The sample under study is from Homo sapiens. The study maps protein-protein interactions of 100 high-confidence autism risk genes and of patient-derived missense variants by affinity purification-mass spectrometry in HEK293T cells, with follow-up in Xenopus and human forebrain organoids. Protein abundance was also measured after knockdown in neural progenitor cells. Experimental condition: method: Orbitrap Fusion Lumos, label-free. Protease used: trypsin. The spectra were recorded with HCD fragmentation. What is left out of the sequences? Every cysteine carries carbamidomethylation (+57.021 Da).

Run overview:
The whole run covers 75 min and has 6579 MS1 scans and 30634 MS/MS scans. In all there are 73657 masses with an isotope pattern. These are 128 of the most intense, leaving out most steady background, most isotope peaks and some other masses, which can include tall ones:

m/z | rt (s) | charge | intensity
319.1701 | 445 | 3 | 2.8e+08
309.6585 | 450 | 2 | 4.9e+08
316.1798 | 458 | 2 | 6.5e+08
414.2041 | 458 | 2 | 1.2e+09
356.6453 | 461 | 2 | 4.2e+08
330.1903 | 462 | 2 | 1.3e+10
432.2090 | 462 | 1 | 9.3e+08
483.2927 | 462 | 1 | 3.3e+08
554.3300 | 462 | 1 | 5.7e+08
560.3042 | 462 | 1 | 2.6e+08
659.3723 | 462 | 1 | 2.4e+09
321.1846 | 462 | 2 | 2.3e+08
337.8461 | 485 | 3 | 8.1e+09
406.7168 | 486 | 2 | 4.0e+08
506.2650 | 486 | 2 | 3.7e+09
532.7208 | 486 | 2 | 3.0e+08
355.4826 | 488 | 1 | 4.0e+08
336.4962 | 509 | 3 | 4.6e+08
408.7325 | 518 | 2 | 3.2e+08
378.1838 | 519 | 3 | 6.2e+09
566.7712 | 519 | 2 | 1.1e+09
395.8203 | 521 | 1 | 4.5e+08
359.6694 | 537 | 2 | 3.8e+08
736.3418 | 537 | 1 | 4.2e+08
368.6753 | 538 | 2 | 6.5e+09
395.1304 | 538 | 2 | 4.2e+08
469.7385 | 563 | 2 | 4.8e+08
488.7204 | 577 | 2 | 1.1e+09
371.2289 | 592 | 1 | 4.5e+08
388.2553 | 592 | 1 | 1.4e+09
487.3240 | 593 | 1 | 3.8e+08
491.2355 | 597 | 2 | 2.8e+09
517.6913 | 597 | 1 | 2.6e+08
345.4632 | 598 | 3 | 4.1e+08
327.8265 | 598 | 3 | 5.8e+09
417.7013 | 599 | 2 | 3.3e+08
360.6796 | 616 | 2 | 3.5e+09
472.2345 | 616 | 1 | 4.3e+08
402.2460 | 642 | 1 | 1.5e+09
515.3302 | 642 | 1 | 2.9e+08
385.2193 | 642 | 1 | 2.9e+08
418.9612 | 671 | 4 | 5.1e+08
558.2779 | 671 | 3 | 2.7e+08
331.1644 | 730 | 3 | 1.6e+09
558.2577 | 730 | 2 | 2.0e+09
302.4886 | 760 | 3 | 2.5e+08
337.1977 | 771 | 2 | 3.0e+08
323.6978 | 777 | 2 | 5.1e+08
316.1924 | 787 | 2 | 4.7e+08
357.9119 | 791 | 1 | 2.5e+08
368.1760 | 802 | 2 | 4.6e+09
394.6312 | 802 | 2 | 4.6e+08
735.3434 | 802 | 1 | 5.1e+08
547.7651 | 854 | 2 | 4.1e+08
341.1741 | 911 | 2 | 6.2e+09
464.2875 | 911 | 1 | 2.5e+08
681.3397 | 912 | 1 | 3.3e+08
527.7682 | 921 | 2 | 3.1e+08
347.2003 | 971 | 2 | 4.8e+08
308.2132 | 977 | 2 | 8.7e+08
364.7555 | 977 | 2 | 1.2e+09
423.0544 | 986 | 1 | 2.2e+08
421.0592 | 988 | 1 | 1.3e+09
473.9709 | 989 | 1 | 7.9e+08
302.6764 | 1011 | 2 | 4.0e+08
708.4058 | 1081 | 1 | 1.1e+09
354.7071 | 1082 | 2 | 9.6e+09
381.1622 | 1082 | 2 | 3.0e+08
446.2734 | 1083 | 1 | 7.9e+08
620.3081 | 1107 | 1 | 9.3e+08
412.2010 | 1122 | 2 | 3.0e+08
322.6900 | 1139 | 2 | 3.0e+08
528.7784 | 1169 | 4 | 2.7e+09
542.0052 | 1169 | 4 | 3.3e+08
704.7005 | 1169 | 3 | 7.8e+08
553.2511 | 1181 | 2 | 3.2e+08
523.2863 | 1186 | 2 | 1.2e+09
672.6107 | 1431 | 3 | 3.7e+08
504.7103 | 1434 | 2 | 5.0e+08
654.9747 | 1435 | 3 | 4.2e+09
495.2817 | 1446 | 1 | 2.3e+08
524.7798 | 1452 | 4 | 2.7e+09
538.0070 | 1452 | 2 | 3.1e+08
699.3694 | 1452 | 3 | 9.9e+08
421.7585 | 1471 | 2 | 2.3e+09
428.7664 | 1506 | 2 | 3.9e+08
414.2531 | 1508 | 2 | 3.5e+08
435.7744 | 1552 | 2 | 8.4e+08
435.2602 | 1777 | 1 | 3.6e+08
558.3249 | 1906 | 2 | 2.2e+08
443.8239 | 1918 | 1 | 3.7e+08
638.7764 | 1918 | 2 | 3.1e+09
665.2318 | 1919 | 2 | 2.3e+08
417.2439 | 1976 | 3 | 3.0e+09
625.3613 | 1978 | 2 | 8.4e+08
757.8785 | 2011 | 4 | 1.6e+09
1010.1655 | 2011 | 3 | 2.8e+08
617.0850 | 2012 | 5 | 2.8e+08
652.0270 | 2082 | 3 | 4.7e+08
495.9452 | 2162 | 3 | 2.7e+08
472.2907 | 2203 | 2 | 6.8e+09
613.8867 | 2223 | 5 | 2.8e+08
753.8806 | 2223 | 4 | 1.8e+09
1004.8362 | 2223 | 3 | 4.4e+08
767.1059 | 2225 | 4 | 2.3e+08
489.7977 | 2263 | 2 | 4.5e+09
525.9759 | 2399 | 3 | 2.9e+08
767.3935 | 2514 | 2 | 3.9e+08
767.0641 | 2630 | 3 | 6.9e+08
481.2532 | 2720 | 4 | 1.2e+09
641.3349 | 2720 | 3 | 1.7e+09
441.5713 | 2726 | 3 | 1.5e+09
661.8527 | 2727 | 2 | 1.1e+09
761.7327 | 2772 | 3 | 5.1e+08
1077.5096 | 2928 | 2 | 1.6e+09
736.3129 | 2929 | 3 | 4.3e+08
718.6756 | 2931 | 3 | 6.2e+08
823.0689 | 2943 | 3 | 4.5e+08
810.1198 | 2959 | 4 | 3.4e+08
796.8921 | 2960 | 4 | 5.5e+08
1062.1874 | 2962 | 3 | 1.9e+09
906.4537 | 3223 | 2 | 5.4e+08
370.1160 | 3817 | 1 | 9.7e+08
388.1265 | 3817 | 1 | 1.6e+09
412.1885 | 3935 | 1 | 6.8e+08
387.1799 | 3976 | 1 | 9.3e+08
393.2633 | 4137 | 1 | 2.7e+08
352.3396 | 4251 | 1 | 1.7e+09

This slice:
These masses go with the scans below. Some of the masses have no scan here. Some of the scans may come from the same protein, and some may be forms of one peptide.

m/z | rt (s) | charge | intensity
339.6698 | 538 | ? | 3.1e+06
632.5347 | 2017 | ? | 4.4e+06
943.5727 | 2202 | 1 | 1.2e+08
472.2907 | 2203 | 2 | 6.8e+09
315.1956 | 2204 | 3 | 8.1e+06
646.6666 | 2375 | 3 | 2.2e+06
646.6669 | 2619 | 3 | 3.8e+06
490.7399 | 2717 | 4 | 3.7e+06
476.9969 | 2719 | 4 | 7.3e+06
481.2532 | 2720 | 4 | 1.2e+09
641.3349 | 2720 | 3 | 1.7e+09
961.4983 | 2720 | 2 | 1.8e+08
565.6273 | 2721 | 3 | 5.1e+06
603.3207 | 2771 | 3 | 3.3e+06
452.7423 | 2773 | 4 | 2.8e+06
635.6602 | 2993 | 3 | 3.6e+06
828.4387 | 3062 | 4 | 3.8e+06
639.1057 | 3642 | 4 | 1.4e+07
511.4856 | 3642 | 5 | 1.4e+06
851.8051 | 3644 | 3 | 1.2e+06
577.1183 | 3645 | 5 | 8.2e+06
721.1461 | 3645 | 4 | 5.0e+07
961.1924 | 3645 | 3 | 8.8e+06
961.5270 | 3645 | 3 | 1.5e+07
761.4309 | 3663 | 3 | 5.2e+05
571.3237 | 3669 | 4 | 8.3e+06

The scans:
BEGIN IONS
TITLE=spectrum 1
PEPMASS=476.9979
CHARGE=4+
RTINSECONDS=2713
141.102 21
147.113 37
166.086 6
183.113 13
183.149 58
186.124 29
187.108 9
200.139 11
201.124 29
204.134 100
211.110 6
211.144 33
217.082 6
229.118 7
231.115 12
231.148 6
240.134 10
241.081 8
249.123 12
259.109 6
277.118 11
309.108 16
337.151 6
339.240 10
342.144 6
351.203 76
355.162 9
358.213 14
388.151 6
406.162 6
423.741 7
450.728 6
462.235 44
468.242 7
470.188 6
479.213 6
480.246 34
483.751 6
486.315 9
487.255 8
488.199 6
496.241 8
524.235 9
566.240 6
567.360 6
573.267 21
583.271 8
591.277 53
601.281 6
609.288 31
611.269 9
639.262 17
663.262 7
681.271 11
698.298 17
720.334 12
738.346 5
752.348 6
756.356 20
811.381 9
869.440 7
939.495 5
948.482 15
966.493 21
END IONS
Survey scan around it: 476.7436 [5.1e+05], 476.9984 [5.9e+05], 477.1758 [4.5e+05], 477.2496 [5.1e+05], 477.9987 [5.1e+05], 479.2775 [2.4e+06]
Assignment: N[-17.0265]LDEKDLKPLFEEFGK - 0.70; else something unlisted - 0.30
Peak labels: y1 (147.113), y2 (204.134), y3 (351.203), y4 (480.246), y5 (609.288), y6 (756.356), y7 (869.440), y8 (966.493), y8++ (483.751), b2 (211.110), b5 (583.271), b6 (698.298), b7 (811.381), y2-H2O (186.124), y2-NH3 (187.108), y4-H2O (462.235), y5-H2O (591.277), y6-H2O (738.346), y8-H2O (948.482), b3-NH3 (309.108), b6-NH3 (681.271), a2 (183.113), PL-CO internal (183.149), LD-CO internal (201.124), PL internal (211.144), LD internal (229.118), FE-CO internal (249.123), FE-H2O internal (259.109), FE internal (277.118), LKP internal (339.240), PLF internal (358.213), FEE-H2O internal (388.151), FEE internal (406.162), PLFE internal (487.255), DEKD internal (488.199)

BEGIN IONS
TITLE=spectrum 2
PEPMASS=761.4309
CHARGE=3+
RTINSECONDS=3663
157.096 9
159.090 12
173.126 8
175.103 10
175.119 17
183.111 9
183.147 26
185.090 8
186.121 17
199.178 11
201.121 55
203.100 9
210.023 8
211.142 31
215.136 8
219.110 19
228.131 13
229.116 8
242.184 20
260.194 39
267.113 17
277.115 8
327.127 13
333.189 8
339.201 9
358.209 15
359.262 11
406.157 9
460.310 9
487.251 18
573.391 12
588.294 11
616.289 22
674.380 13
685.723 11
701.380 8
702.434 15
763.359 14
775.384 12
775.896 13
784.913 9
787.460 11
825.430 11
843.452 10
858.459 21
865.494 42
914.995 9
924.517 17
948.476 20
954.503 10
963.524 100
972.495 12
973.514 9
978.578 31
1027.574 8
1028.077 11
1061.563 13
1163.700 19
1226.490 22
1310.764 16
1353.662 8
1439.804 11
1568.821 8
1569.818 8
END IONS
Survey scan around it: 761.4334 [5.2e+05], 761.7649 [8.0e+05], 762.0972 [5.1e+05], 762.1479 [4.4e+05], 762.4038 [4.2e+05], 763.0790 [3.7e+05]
Assignment: DLKPLFEEFGKIYELTVLK - 0.99
Peak labels: y2 (260.194), y3 (359.262), y4 (460.310), y5 (573.391), y6 (702.434), y7 (865.494), y8 (978.578), y10 (1163.700), y11 (1310.764), y12 (1439.804), y14++ (858.459), y15++ (914.995), y16++ (963.524), y17++ (1027.574), b2 (229.116), b7 (843.452), b8 (972.495), y2-H2O (242.184), b3-H2O (339.201), a2 (201.121), PL-CO internal (183.147), GK internal (186.121), PL internal (211.142), LT internal (215.136), FE internal (277.115), FGK internal (333.189), PLF internal (358.209), FEE internal (406.157), PLFE internal (487.251), PLFEE internal (616.289), PLFEEF internal (763.359), y17++ M+1 (1028.077)

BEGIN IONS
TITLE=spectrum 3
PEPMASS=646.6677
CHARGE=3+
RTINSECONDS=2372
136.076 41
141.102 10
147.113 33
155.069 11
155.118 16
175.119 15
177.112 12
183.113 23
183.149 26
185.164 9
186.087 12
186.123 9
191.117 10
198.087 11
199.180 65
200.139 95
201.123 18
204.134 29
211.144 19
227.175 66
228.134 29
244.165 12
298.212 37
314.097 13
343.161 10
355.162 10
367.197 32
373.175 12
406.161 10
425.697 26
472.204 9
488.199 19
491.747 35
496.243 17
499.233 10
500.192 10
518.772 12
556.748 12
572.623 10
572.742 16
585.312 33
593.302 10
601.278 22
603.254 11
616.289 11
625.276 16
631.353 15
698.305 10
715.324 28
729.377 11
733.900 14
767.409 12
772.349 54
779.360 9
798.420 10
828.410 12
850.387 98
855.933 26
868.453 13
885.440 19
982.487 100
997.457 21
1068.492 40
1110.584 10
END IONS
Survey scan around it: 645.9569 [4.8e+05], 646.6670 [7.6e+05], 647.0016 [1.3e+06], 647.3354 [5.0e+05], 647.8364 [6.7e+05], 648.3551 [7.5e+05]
Assignment: no reliable match

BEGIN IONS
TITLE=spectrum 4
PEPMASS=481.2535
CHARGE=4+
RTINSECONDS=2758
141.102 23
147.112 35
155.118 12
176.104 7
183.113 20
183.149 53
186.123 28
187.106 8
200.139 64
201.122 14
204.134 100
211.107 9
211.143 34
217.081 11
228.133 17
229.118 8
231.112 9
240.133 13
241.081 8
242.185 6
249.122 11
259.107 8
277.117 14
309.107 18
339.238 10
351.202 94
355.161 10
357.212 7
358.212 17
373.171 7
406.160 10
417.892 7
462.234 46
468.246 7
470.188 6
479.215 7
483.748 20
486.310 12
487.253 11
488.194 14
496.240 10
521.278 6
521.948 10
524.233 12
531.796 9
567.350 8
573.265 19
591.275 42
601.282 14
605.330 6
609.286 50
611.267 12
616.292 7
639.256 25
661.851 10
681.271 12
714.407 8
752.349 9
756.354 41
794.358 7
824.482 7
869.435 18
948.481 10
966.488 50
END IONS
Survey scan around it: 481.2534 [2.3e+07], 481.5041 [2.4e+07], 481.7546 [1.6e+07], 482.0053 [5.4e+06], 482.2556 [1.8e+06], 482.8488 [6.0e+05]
Assignment: NLDEKDLKPLFEEFGK - 0.99
Peak labels: y1 (147.112), y2 (204.134), y3 (351.202), y3++ (176.104), y5 (609.286), y6 (756.354), y7 (869.435), y8 (966.488), y8++ (483.748), y11++ (661.851), b2 (228.133), y2-H2O (186.123), y2-NH3 (187.106), y4-H2O (462.234), y5-H2O (591.275), y8-H2O (948.481), b2-NH3 (211.107), a2 (200.139), PL-CO internal (183.149), LD-CO internal (201.122), PL internal (211.143), LD internal (229.118), LK internal (242.185), FE-CO internal (249.122), FE-H2O internal (259.107), FE internal (277.117), LKP internal (339.238), DEK-H2O internal (355.161), KDL internal (357.212), PLF internal (358.212), DEK internal (373.171), FEE internal (406.160), KPLF internal (486.310), PLFE internal (487.253), DEKD internal (488.194), PLFEE internal (616.292)

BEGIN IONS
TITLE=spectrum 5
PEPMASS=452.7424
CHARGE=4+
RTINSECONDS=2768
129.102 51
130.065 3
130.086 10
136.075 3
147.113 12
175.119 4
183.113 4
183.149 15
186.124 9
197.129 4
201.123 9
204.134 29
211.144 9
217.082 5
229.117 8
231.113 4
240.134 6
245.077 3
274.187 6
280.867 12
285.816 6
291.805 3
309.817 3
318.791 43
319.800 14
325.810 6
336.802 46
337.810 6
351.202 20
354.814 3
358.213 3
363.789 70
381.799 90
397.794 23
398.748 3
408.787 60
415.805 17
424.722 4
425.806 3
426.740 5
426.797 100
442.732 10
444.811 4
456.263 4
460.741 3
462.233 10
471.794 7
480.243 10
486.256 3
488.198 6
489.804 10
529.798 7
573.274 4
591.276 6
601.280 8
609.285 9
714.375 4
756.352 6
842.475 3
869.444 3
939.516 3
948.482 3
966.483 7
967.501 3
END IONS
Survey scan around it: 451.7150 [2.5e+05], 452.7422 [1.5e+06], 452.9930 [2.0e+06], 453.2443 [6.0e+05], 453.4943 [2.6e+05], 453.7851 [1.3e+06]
Relative to scan 4, the neutral mass is about 114.04 Da lighter. Recurring here: scan 4's y1, y2, y3, y5, y6, y7 and y8.
Assignment: LDEKDLKPLFEEFGK - 0.99
Peak labels: y1 (147.113), y2 (204.134), y3 (351.202), y4 (480.243), y5 (609.285), y6 (756.352), y7 (869.444), y8 (966.483), b2 (229.117), b4 (486.256), b5 (601.280), b6 (714.375), b7 (842.475), b8 (939.516), y1-H2O (129.102), y1-NH3 (130.086), y2-H2O (186.124), y4-H2O (462.233), y5-H2O (591.276), y8-H2O (948.482), a2 (201.123)

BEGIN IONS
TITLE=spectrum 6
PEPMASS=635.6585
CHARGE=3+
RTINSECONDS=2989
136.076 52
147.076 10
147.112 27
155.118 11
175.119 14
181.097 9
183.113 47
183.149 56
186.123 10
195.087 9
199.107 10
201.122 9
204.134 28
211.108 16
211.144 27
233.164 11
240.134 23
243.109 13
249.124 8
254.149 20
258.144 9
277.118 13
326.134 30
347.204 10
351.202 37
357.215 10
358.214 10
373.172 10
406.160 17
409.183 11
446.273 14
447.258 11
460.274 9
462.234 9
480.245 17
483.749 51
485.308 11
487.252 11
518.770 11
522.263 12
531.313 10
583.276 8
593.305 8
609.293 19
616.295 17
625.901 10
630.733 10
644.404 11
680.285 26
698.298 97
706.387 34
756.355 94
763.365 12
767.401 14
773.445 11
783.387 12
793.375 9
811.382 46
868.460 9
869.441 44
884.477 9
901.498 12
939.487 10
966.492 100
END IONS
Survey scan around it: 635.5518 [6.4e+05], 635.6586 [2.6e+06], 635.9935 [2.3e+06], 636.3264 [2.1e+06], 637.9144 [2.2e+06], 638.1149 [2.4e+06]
Compared with scan 4, the neutral mass is about 17.03 Da lighter. Shared peaks include that scan's y1, y2, y3, y5, y6, y7, y8 and y8++. Moved by the same mass: that scan's b2 to 211.108.
Assignment: N[-17.0265]LDEKDLKPLFEEFGK - 0.75; else something unlisted - 0.25
Peak labels: y1 (147.112), y2 (204.134), y3 (351.202), y4 (480.245), y5 (609.293), y6 (756.355), y7 (869.441), y8 (966.492), y8++ (483.749), b2 (211.108), b3 (326.134), b5 (583.276), b6 (698.298), b7 (811.382), b9++ (518.770), y2-H2O (186.123), y4-H2O (462.234), b6-H2O (680.285), b7-H2O (793.375), a2 (183.113), a7 (783.387), PL-CO internal (183.149), PL internal (211.144), EK-H2O internal (240.134), FE-CO internal (249.124), EK internal (258.144), FE internal (277.118), KDL internal (357.215), PLF internal (358.214), DEK internal (373.172), FEE internal (406.160), KDLK internal (485.308), PLFE internal (487.252), PLFEE internal (616.295), PLFEEF internal (763.365)

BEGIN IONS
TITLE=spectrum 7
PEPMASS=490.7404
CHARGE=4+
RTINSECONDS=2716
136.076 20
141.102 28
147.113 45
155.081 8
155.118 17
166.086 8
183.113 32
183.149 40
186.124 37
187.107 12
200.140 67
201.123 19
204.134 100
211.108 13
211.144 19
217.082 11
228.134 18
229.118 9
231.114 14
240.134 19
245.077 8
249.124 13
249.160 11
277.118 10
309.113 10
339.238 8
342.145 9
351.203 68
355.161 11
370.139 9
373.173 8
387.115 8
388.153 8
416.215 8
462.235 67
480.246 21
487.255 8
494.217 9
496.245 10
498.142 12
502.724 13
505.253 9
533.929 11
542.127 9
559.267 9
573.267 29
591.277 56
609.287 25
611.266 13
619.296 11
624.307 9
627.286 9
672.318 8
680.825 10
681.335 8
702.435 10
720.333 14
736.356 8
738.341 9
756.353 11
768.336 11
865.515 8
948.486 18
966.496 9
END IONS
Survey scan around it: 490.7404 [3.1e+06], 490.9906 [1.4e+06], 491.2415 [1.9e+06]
Relative to scan 4, the neutral mass is about 37.95 Da heavier. Shared peaks include scan 4's b2, y1, y2, y3, y5, y6 and y8. Moved by the same mass, divided by the ion's charge: that scan's y11++ to 680.825.
Assignment: NLDEKDLKPLFEEFGK, carrying a calcium ion in place of two protons (+37.947 Da) at an undetermined site - 0.90
Peak labels: y1 (147.113), y2 (204.134), y3 (351.203), y4 (480.246), y5 (609.287), y6 (756.353), y8 (966.496), y11++ (680.825), b2 (228.134), y2-H2O (186.124), y2-NH3 (187.107), y4-H2O (462.235), y5-H2O (591.277), y6-H2O (738.341), y8-H2O (948.486), y11-NH3++ (672.318), y12-NH3++ (736.356), b2-NH3 (211.108), a2 (200.140), PL-CO internal (183.149), LD-CO internal (201.123), PL internal (211.144), DE-CO internal (217.082), LD internal (229.118), DE internal (245.077), FE-CO internal (249.124), FE internal (277.118), LKP internal (339.238), DEK-H2O internal (355.161), DEK internal (373.173), PLFE internal (487.255)

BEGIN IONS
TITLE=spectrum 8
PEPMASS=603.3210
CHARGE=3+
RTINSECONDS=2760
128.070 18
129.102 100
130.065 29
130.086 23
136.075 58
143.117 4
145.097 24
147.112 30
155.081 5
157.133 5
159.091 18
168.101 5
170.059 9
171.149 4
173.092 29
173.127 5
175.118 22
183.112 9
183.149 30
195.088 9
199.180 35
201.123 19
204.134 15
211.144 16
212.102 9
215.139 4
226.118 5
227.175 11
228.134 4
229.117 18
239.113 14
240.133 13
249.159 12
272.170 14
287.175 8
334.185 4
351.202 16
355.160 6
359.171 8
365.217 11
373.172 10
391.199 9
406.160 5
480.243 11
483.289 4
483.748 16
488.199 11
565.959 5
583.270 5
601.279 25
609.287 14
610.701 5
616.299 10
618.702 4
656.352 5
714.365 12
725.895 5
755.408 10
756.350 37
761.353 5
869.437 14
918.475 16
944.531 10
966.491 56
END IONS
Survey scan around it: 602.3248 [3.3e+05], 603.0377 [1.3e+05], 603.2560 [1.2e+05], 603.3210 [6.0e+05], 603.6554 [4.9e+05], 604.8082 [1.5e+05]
The same neutral mass as scan 5, in a different charge state and at about the same time. Shared peaks include scan 5's y1, y2, y3, y4, y5, y6, y7 and y8.
Assignment: LDEKDLKPLFEEFGK - 0.99
Peak labels: y1 (147.112), y2 (204.134), y3 (351.202), y4 (480.243), y5 (609.287), y6 (756.350), y7 (869.437), y8 (966.491), y8++ (483.748), y12++ (725.895), b2 (229.117), b5 (601.279), b6 (714.365), y1-H2O (129.102), y1-NH3 (130.086), b5-H2O (583.270), a2 (201.123), DEK-H2O internal (355.160), DEK internal (373.172), FEE internal (406.160), DEKD internal (488.199), PLFEE internal (616.299)

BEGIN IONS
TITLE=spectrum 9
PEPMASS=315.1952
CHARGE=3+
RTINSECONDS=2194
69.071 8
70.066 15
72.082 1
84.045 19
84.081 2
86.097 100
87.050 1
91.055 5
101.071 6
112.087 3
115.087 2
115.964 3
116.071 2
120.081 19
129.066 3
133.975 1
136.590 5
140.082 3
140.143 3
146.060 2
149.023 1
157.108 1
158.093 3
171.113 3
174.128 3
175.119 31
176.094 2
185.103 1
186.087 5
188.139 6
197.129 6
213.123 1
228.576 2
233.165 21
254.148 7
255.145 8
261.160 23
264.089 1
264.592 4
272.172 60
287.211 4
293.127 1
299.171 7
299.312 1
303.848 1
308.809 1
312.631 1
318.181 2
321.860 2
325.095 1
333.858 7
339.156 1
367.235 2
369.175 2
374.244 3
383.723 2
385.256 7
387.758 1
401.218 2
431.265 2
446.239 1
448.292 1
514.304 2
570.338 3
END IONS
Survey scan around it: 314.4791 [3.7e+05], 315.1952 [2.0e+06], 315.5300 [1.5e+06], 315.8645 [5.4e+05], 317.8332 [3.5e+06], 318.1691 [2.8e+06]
Assignment: LFIGQIPR - 0.99
Peak labels: y1 (175.119), y2 (272.172), y2++ (136.590), y3 (385.256), y5 (570.338), b2 (261.160), b3 (374.244), b4 (431.265), y1-H2O (157.108), y1-NH3 (158.093), y2-NH3 (255.145), a2 (233.165), IG internal (171.113), GQ internal (186.087), IGQ internal (299.171), FIG internal (318.181), FIGQ internal (446.239), immonium P (70.066), immonium Q-NH3 (84.045), immonium L/I (86.097), immonium Q (101.071), immonium R-NH3 (112.087), immonium F (120.081)

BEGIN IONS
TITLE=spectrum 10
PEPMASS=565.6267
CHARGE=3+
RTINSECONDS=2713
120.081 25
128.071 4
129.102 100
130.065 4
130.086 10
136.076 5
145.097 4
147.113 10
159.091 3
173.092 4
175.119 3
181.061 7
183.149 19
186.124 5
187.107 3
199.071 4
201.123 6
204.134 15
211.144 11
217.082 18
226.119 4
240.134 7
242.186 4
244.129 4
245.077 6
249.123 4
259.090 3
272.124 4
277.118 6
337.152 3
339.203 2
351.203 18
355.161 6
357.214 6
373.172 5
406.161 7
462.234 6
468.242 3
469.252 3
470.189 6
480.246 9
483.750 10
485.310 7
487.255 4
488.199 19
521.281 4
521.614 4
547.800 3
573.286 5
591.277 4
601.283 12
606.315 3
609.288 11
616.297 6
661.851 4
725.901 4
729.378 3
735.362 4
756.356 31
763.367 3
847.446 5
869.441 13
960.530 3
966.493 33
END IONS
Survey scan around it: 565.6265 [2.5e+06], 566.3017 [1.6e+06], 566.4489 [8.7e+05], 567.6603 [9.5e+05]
Against scan 5, the neutral mass is about 113.08 Da lighter. Shared peaks include scan 5's y1, y2, y3, y4, y5, y6, y7 and y8. Shifted by that mass: scan 5's b4 to 373.172 (b3 here), b5 to 488.199 (b4 here), b6 to 601.283 (b5 here), b7 to 729.378 (b6 here).
Assignment: DEKDLKPLFEEFGK - 0.99
Peak labels: y1 (147.113), y2 (204.134), y3 (351.203), y4 (480.246), y5 (609.288), y6 (756.356), y7 (869.441), y8 (966.493), y8++ (483.750), y9++ (547.800), y11++ (661.851), y12++ (725.901), b2 (245.077), b3 (373.172), b4 (488.199), b5 (601.283), b6 (729.378), y1-H2O (129.102), y1-NH3 (130.086), y2-H2O (186.124), y2-NH3 (187.107), y4-H2O (462.234), y5-H2O (591.277), b3-H2O (355.161), b4-H2O (470.189), a2 (217.082), a5 (573.286), PL-CO internal (183.149), PL internal (211.144), LK internal (242.186), KD internal (244.129), FE-CO internal (249.123), FE internal (277.118), KDL internal (357.214), FEE internal (406.161), KDLK internal (485.310), PLFE internal (487.255), PLFEE internal (616.297), PLFEEF internal (763.367), immonium F (120.081)

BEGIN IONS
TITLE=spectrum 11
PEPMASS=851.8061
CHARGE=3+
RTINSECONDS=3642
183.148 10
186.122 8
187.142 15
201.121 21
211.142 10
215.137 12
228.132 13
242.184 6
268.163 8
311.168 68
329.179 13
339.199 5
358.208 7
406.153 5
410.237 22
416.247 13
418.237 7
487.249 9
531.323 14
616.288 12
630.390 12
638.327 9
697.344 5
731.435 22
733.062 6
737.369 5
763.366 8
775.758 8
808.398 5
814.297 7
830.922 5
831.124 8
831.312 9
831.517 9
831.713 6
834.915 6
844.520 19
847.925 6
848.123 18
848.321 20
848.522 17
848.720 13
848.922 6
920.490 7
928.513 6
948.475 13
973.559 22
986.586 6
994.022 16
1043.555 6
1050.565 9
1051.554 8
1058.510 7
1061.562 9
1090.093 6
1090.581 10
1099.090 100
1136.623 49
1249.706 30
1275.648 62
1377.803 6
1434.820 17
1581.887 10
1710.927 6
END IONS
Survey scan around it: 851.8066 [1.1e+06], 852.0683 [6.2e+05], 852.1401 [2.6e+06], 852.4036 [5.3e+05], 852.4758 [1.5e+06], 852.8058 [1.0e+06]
Relative to scan 2, this peptide measures about 271.13 Da heavier. Moved by the same mass: that scan's y2 to 531.323 (y4 here), y3 to 630.390 (y5 here), y4 to 731.435 (y6 here), y5 to 844.520 (y7 here), y6 to 973.559 (y8 here).
Assignment: DLKPLFEEFGKIYELTVLKDR - 0.99
Peak labels: y3 (418.237), y4 (531.323), y5 (630.390), y6 (731.435), y7 (844.520), y8 (973.559), y9 (1136.623), y10 (1249.706), y11 (1377.803), y12 (1434.820), y13 (1581.887), y14 (1710.927), y15++ (920.490), y16++ (994.022), y17++ (1050.565), y18++ (1099.090), y18+++ (733.062), y19+++ (775.758), y18-H2O++ (1090.093), y18-NH3++ (1090.581), b3-H2O (339.199), a2 (201.121), PL-CO internal (183.148), GK internal (186.122), LT-CO internal (187.142), PL internal (211.142), LT internal (215.137), LK internal (242.184), PLF internal (358.208), PLFE internal (487.249)

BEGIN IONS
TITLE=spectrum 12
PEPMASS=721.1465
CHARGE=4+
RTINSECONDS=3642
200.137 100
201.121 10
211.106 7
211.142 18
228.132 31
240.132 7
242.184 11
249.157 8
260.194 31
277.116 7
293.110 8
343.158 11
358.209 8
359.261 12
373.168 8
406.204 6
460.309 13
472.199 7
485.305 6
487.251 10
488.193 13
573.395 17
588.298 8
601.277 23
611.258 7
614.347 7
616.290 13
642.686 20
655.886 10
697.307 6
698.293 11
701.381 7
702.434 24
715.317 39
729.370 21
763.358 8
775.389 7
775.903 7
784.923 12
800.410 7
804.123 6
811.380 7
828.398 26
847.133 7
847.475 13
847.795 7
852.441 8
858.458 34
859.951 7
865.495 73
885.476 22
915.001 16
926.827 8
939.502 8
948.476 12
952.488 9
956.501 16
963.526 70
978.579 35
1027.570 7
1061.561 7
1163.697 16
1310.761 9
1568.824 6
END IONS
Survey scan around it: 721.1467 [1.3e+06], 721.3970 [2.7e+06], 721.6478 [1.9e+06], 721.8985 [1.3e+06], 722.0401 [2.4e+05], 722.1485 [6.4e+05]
Against scan 2, the neutral mass is about 599.29 Da heavier. The peaks in common include that scan's y7, y8, y10, y11, y14++, y15++, y16++ and y17++. Shifted by that mass: scan 2's b2 to 828.398 (b7 here).
Assignment: NLDEKDLKPLFEEFGKIYELTVLK - 0.99
Peak labels: y2 (260.194), y3 (359.261), y4 (460.309), y5 (573.395), y6 (702.434), y7 (865.495), y8 (978.579), y10 (1163.697), y11 (1310.761), y11++ (655.886), y13++ (784.923), y14++ (858.458), y15++ (915.001), y16++ (963.526), y16+++ (642.686), y17++ (1027.570), y20+++ (804.123), y21+++ (847.133), y22+++ (885.476), b2 (228.132), b3 (343.158), b4 (472.199), b6 (715.317), b7 (828.398), b8 (956.501), b16++ (952.488), y2-H2O (242.184), b2-NH3 (211.106), b6-H2O (697.307), b6-NH3 (698.293), b7-NH3 (811.380), a2 (200.137), a7 (800.410), TV internal (201.121), PL internal (211.142), FE internal (277.116), YE internal (293.110), PLF internal (358.209), DEK internal (373.168), KDLK internal (485.305), PLFE internal (487.251), DEKD internal (488.193), PLFEE internal (616.290), PLFEEF internal (763.358), y21+++ M+1 (847.475)

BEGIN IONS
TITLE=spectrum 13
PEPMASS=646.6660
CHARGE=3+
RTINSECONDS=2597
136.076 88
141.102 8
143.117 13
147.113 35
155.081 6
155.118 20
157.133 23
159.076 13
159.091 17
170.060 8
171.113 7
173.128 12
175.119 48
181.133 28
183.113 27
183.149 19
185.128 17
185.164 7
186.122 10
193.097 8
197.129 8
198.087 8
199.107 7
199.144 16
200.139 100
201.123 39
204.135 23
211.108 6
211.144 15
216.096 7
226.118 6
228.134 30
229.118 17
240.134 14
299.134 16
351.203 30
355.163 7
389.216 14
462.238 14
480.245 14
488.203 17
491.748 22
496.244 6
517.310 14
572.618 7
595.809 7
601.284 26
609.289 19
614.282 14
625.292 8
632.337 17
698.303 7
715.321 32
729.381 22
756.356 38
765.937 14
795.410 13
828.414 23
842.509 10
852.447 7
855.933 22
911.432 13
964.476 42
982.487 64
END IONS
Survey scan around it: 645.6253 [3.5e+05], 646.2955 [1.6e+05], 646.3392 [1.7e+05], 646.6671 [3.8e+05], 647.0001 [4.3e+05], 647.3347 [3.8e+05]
Compared with scan 4, this peptide measures about 15.99 Da heavier. Recurring here: scan 4's b2, y1, y2, y3, y5 and y6. Shifted by that mass, divided by the ion's charge: that scan's y8 to 982.487, y8++ to 491.748.
Assignment: NLDEKDLKP[+15.9949]LFEEFGK - 0.75; else something unlisted - 0.25
Peak labels: y1 (147.113), y2 (204.135), y3 (351.203), y4 (480.245), y5 (609.289), y6 (756.356), y8 (982.487), y8++ (491.748), y14++ (855.933), b2 (228.134), b6 (715.321), b7 (828.414), y2-H2O (186.122), y4-H2O (462.238), y8-H2O (964.476), b2-NH3 (211.108), b6-NH3 (698.303), a2 (200.139), LD-CO internal (201.123), LD internal (229.118)

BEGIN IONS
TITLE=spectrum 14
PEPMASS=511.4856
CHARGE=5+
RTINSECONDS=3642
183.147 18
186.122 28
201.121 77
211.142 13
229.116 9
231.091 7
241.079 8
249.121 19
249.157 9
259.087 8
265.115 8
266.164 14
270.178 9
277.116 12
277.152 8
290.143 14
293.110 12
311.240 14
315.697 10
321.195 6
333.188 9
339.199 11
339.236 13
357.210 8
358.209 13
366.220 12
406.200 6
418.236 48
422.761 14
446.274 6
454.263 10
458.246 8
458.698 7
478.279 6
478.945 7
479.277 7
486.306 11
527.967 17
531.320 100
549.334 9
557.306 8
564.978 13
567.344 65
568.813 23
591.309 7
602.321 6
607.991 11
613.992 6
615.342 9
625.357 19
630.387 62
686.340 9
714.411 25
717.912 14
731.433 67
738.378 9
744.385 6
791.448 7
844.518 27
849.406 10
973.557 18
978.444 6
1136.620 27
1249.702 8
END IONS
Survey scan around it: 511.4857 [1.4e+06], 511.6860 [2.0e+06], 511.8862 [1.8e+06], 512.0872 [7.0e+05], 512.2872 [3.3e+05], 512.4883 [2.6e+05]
The same neutral mass as scan 11, in a different charge state and at about the same time. Shared peaks include scan 11's y3, y4, y5, y6, y7, y8, y9 and y10.
Assignment: DLKPLFEEFGKIYELTVLKDR - 0.99
Peak labels: y2 (290.143), y3 (418.236), y4 (531.320), y4++ (266.164), y5 (630.387), y5++ (315.697), y6 (731.433), y6++ (366.220), y7 (844.518), y7++ (422.761), y8 (973.557), y9 (1136.620), y9++ (568.813), y10 (1249.702), y10++ (625.357), y12++ (717.912), y12+++ (478.945), y13++ (791.448), y13+++ (527.967), y15+++ (613.992), b2 (229.116), b3 (357.210), b4 (454.263), b5 (567.344), b6 (714.411), y8-H2O++ (478.279), b3-H2O (339.199), b5-H2O (549.334), a2 (201.121), PL-CO internal (183.147), GK internal (186.122), PL internal (211.142), FE-CO internal (249.121), IY-CO internal (249.157), YE-CO internal (265.115), FE internal (277.116), IY internal (277.152), YE internal (293.110), FGK internal (333.188), LKP internal (339.236), PLF internal (358.209), FGKI internal (446.274), y12+++ M+1 (479.277)

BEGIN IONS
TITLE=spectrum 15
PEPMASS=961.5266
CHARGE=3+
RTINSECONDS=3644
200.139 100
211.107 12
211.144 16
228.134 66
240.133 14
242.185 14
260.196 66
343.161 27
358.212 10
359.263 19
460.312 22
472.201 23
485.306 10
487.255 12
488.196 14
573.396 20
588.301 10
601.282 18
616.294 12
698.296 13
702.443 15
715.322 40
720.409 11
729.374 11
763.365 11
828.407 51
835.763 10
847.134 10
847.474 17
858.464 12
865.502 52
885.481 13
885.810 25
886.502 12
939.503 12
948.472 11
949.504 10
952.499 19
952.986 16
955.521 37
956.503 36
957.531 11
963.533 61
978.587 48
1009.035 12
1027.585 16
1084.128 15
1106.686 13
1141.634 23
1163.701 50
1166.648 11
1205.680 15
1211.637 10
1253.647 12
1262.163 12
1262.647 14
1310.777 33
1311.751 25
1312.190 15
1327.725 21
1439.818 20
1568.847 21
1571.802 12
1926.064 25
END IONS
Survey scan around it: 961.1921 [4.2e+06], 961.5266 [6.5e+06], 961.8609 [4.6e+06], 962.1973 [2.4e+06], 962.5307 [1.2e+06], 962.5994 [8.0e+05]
Assignment: NLDEKDLKPLFEEFGKIYELTVLK isolated at M+1 - 0.99
Peak labels: y2 (260.196), y3 (359.263), y4 (460.312), y5 (573.396), y6 (702.443), y7 (865.502), y8 (978.587), y9 (1106.686), y10 (1163.701), y11 (1310.777), y12 (1439.818), y12++ (720.409), y13 (1568.847), y14++ (858.464), y16 (1926.064), y16++ (963.533), y17++ (1027.585), y18++ (1084.128), y19++ (1141.634), y20++ (1205.680), y21+++ (847.134), y22++ (1327.725), y22+++ (885.481), b2 (228.134), b3 (343.161), b4 (472.201), b6 (715.322), b7 (828.407), b8 (956.503), b10 (1166.648), b13 (1571.802), b16++ (952.499), b17++ (1009.035), b20++ (1211.637), b21++ (1262.163), y2-H2O (242.185), b2-NH3 (211.107), b6-NH3 (698.296), b21-NH3++ (1253.647), a2 (200.139), parent-NH3+++ (955.521), PL internal (211.144), PLF internal (358.212), KDLK internal (485.306), PLFE internal (487.255), DEKD internal (488.196), PLFEE internal (616.294), PLFEEF internal (763.365), y21+++ M+1 (847.474), y22+++ M+1 (885.810)

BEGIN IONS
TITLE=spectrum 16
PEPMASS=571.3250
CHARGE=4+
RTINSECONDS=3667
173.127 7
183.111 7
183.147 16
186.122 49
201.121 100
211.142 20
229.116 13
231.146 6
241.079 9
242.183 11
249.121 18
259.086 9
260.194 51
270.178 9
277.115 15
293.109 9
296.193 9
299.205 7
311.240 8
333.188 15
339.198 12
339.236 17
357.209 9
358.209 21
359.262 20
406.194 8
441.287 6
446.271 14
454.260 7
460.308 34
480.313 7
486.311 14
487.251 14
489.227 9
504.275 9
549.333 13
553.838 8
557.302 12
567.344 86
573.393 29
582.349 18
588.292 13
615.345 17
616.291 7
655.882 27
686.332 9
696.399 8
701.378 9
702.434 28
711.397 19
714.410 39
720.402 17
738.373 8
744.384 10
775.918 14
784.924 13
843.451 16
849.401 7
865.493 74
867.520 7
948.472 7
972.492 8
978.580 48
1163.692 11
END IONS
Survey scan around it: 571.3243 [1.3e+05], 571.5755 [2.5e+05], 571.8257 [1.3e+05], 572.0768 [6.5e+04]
Same neutral mass as scan 2, in a different charge state and at about the same time. Recurring here: that scan's y2, y3, y4, y5, y6, y7, y8 and y10.
Assignment: DLKPLFEEFGKIYELTVLK - 0.99
Peak labels: y2 (260.194), y3 (359.262), y4 (460.308), y5 (573.393), y6 (702.434), y7 (865.493), y8 (978.580), y9++ (553.838), y10 (1163.692), y10++ (582.349), y11++ (655.882), y12++ (720.402), y13++ (784.924), b2 (229.116), b3 (357.209), b4 (454.260), b5 (567.344), b6 (714.410), b7 (843.451), b8 (972.492), y2-H2O (242.183), y12-H2O++ (711.397), y13-H2O++ (775.918), b3-H2O (339.198), b5-H2O (549.333), b6-H2O (696.399), a2 (201.121), PL-CO internal (183.147), GK internal (186.122), PL internal (211.142), FE-CO internal (249.121), FE internal (277.115), YE internal (293.109), GKI internal (299.205), FGK internal (333.188), LKP internal (339.236), PLF internal (358.209), IYE internal (406.194), FGKI internal (446.271), PLFE internal (487.251), PLFEE internal (616.291)

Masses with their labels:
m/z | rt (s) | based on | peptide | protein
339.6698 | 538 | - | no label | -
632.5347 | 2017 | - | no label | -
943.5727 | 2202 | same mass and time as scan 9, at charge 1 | LFIGQIPR | CELF4
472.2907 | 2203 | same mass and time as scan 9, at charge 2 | LFIGQIPR | CELF4
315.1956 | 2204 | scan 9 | LFIGQIPR | CELF4
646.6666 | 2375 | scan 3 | no label | -
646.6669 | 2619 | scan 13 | NLDEKDLKP[+15.9949]LFEEFGK (uncertain) | CELF4, if the peptide is right
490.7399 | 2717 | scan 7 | NLDEKDLKPLFEEFGK with a calcium ion in place of two protons (+37.947 Da) (unlocalised) | CELF4
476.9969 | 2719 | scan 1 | N[-17.0265]LDEKDLKPLFEEFGK (uncertain) | CELF4, if the peptide is right
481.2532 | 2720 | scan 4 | NLDEKDLKPLFEEFGK | CELF4
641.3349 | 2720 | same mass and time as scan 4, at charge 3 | NLDEKDLKPLFEEFGK | CELF4
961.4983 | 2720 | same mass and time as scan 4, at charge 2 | NLDEKDLKPLFEEFGK | CELF4
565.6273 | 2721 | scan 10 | DEKDLKPLFEEFGK | CELF4
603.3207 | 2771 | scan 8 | LDEKDLKPLFEEFGK | CELF4
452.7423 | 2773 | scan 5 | LDEKDLKPLFEEFGK | CELF4
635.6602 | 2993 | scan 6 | N[-17.0265]LDEKDLKPLFEEFGK (uncertain) | CELF4, if the peptide is right
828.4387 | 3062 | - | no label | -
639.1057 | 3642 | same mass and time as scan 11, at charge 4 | DLKPLFEEFGKIYELTVLKDR | CELF4
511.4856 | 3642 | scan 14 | DLKPLFEEFGKIYELTVLKDR | CELF4
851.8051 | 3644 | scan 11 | DLKPLFEEFGKIYELTVLKDR | CELF4
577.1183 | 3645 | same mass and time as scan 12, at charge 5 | NLDEKDLKPLFEEFGKIYELTVLK | CELF4
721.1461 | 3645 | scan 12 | NLDEKDLKPLFEEFGKIYELTVLK | CELF4
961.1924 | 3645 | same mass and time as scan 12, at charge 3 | NLDEKDLKPLFEEFGKIYELTVLK | CELF4
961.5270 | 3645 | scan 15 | NLDEKDLKPLFEEFGKIYELTVLK isolated at M+1 | CELF4
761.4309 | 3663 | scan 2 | DLKPLFEEFGKIYELTVLK | CELF4
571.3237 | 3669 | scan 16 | DLKPLFEEFGKIYELTVLK | CELF4

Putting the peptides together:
- Scans 2, 4, 5, 7, 8, 9, 10, 11, 12, 14, 15 and 16: 7 peptides of CUGBP Elav-like family member 4 (CELF4, Q9BZC1). These scans cover residues 56-89 of its 486 residues. Scans 1, 6 and 13 may belong here too.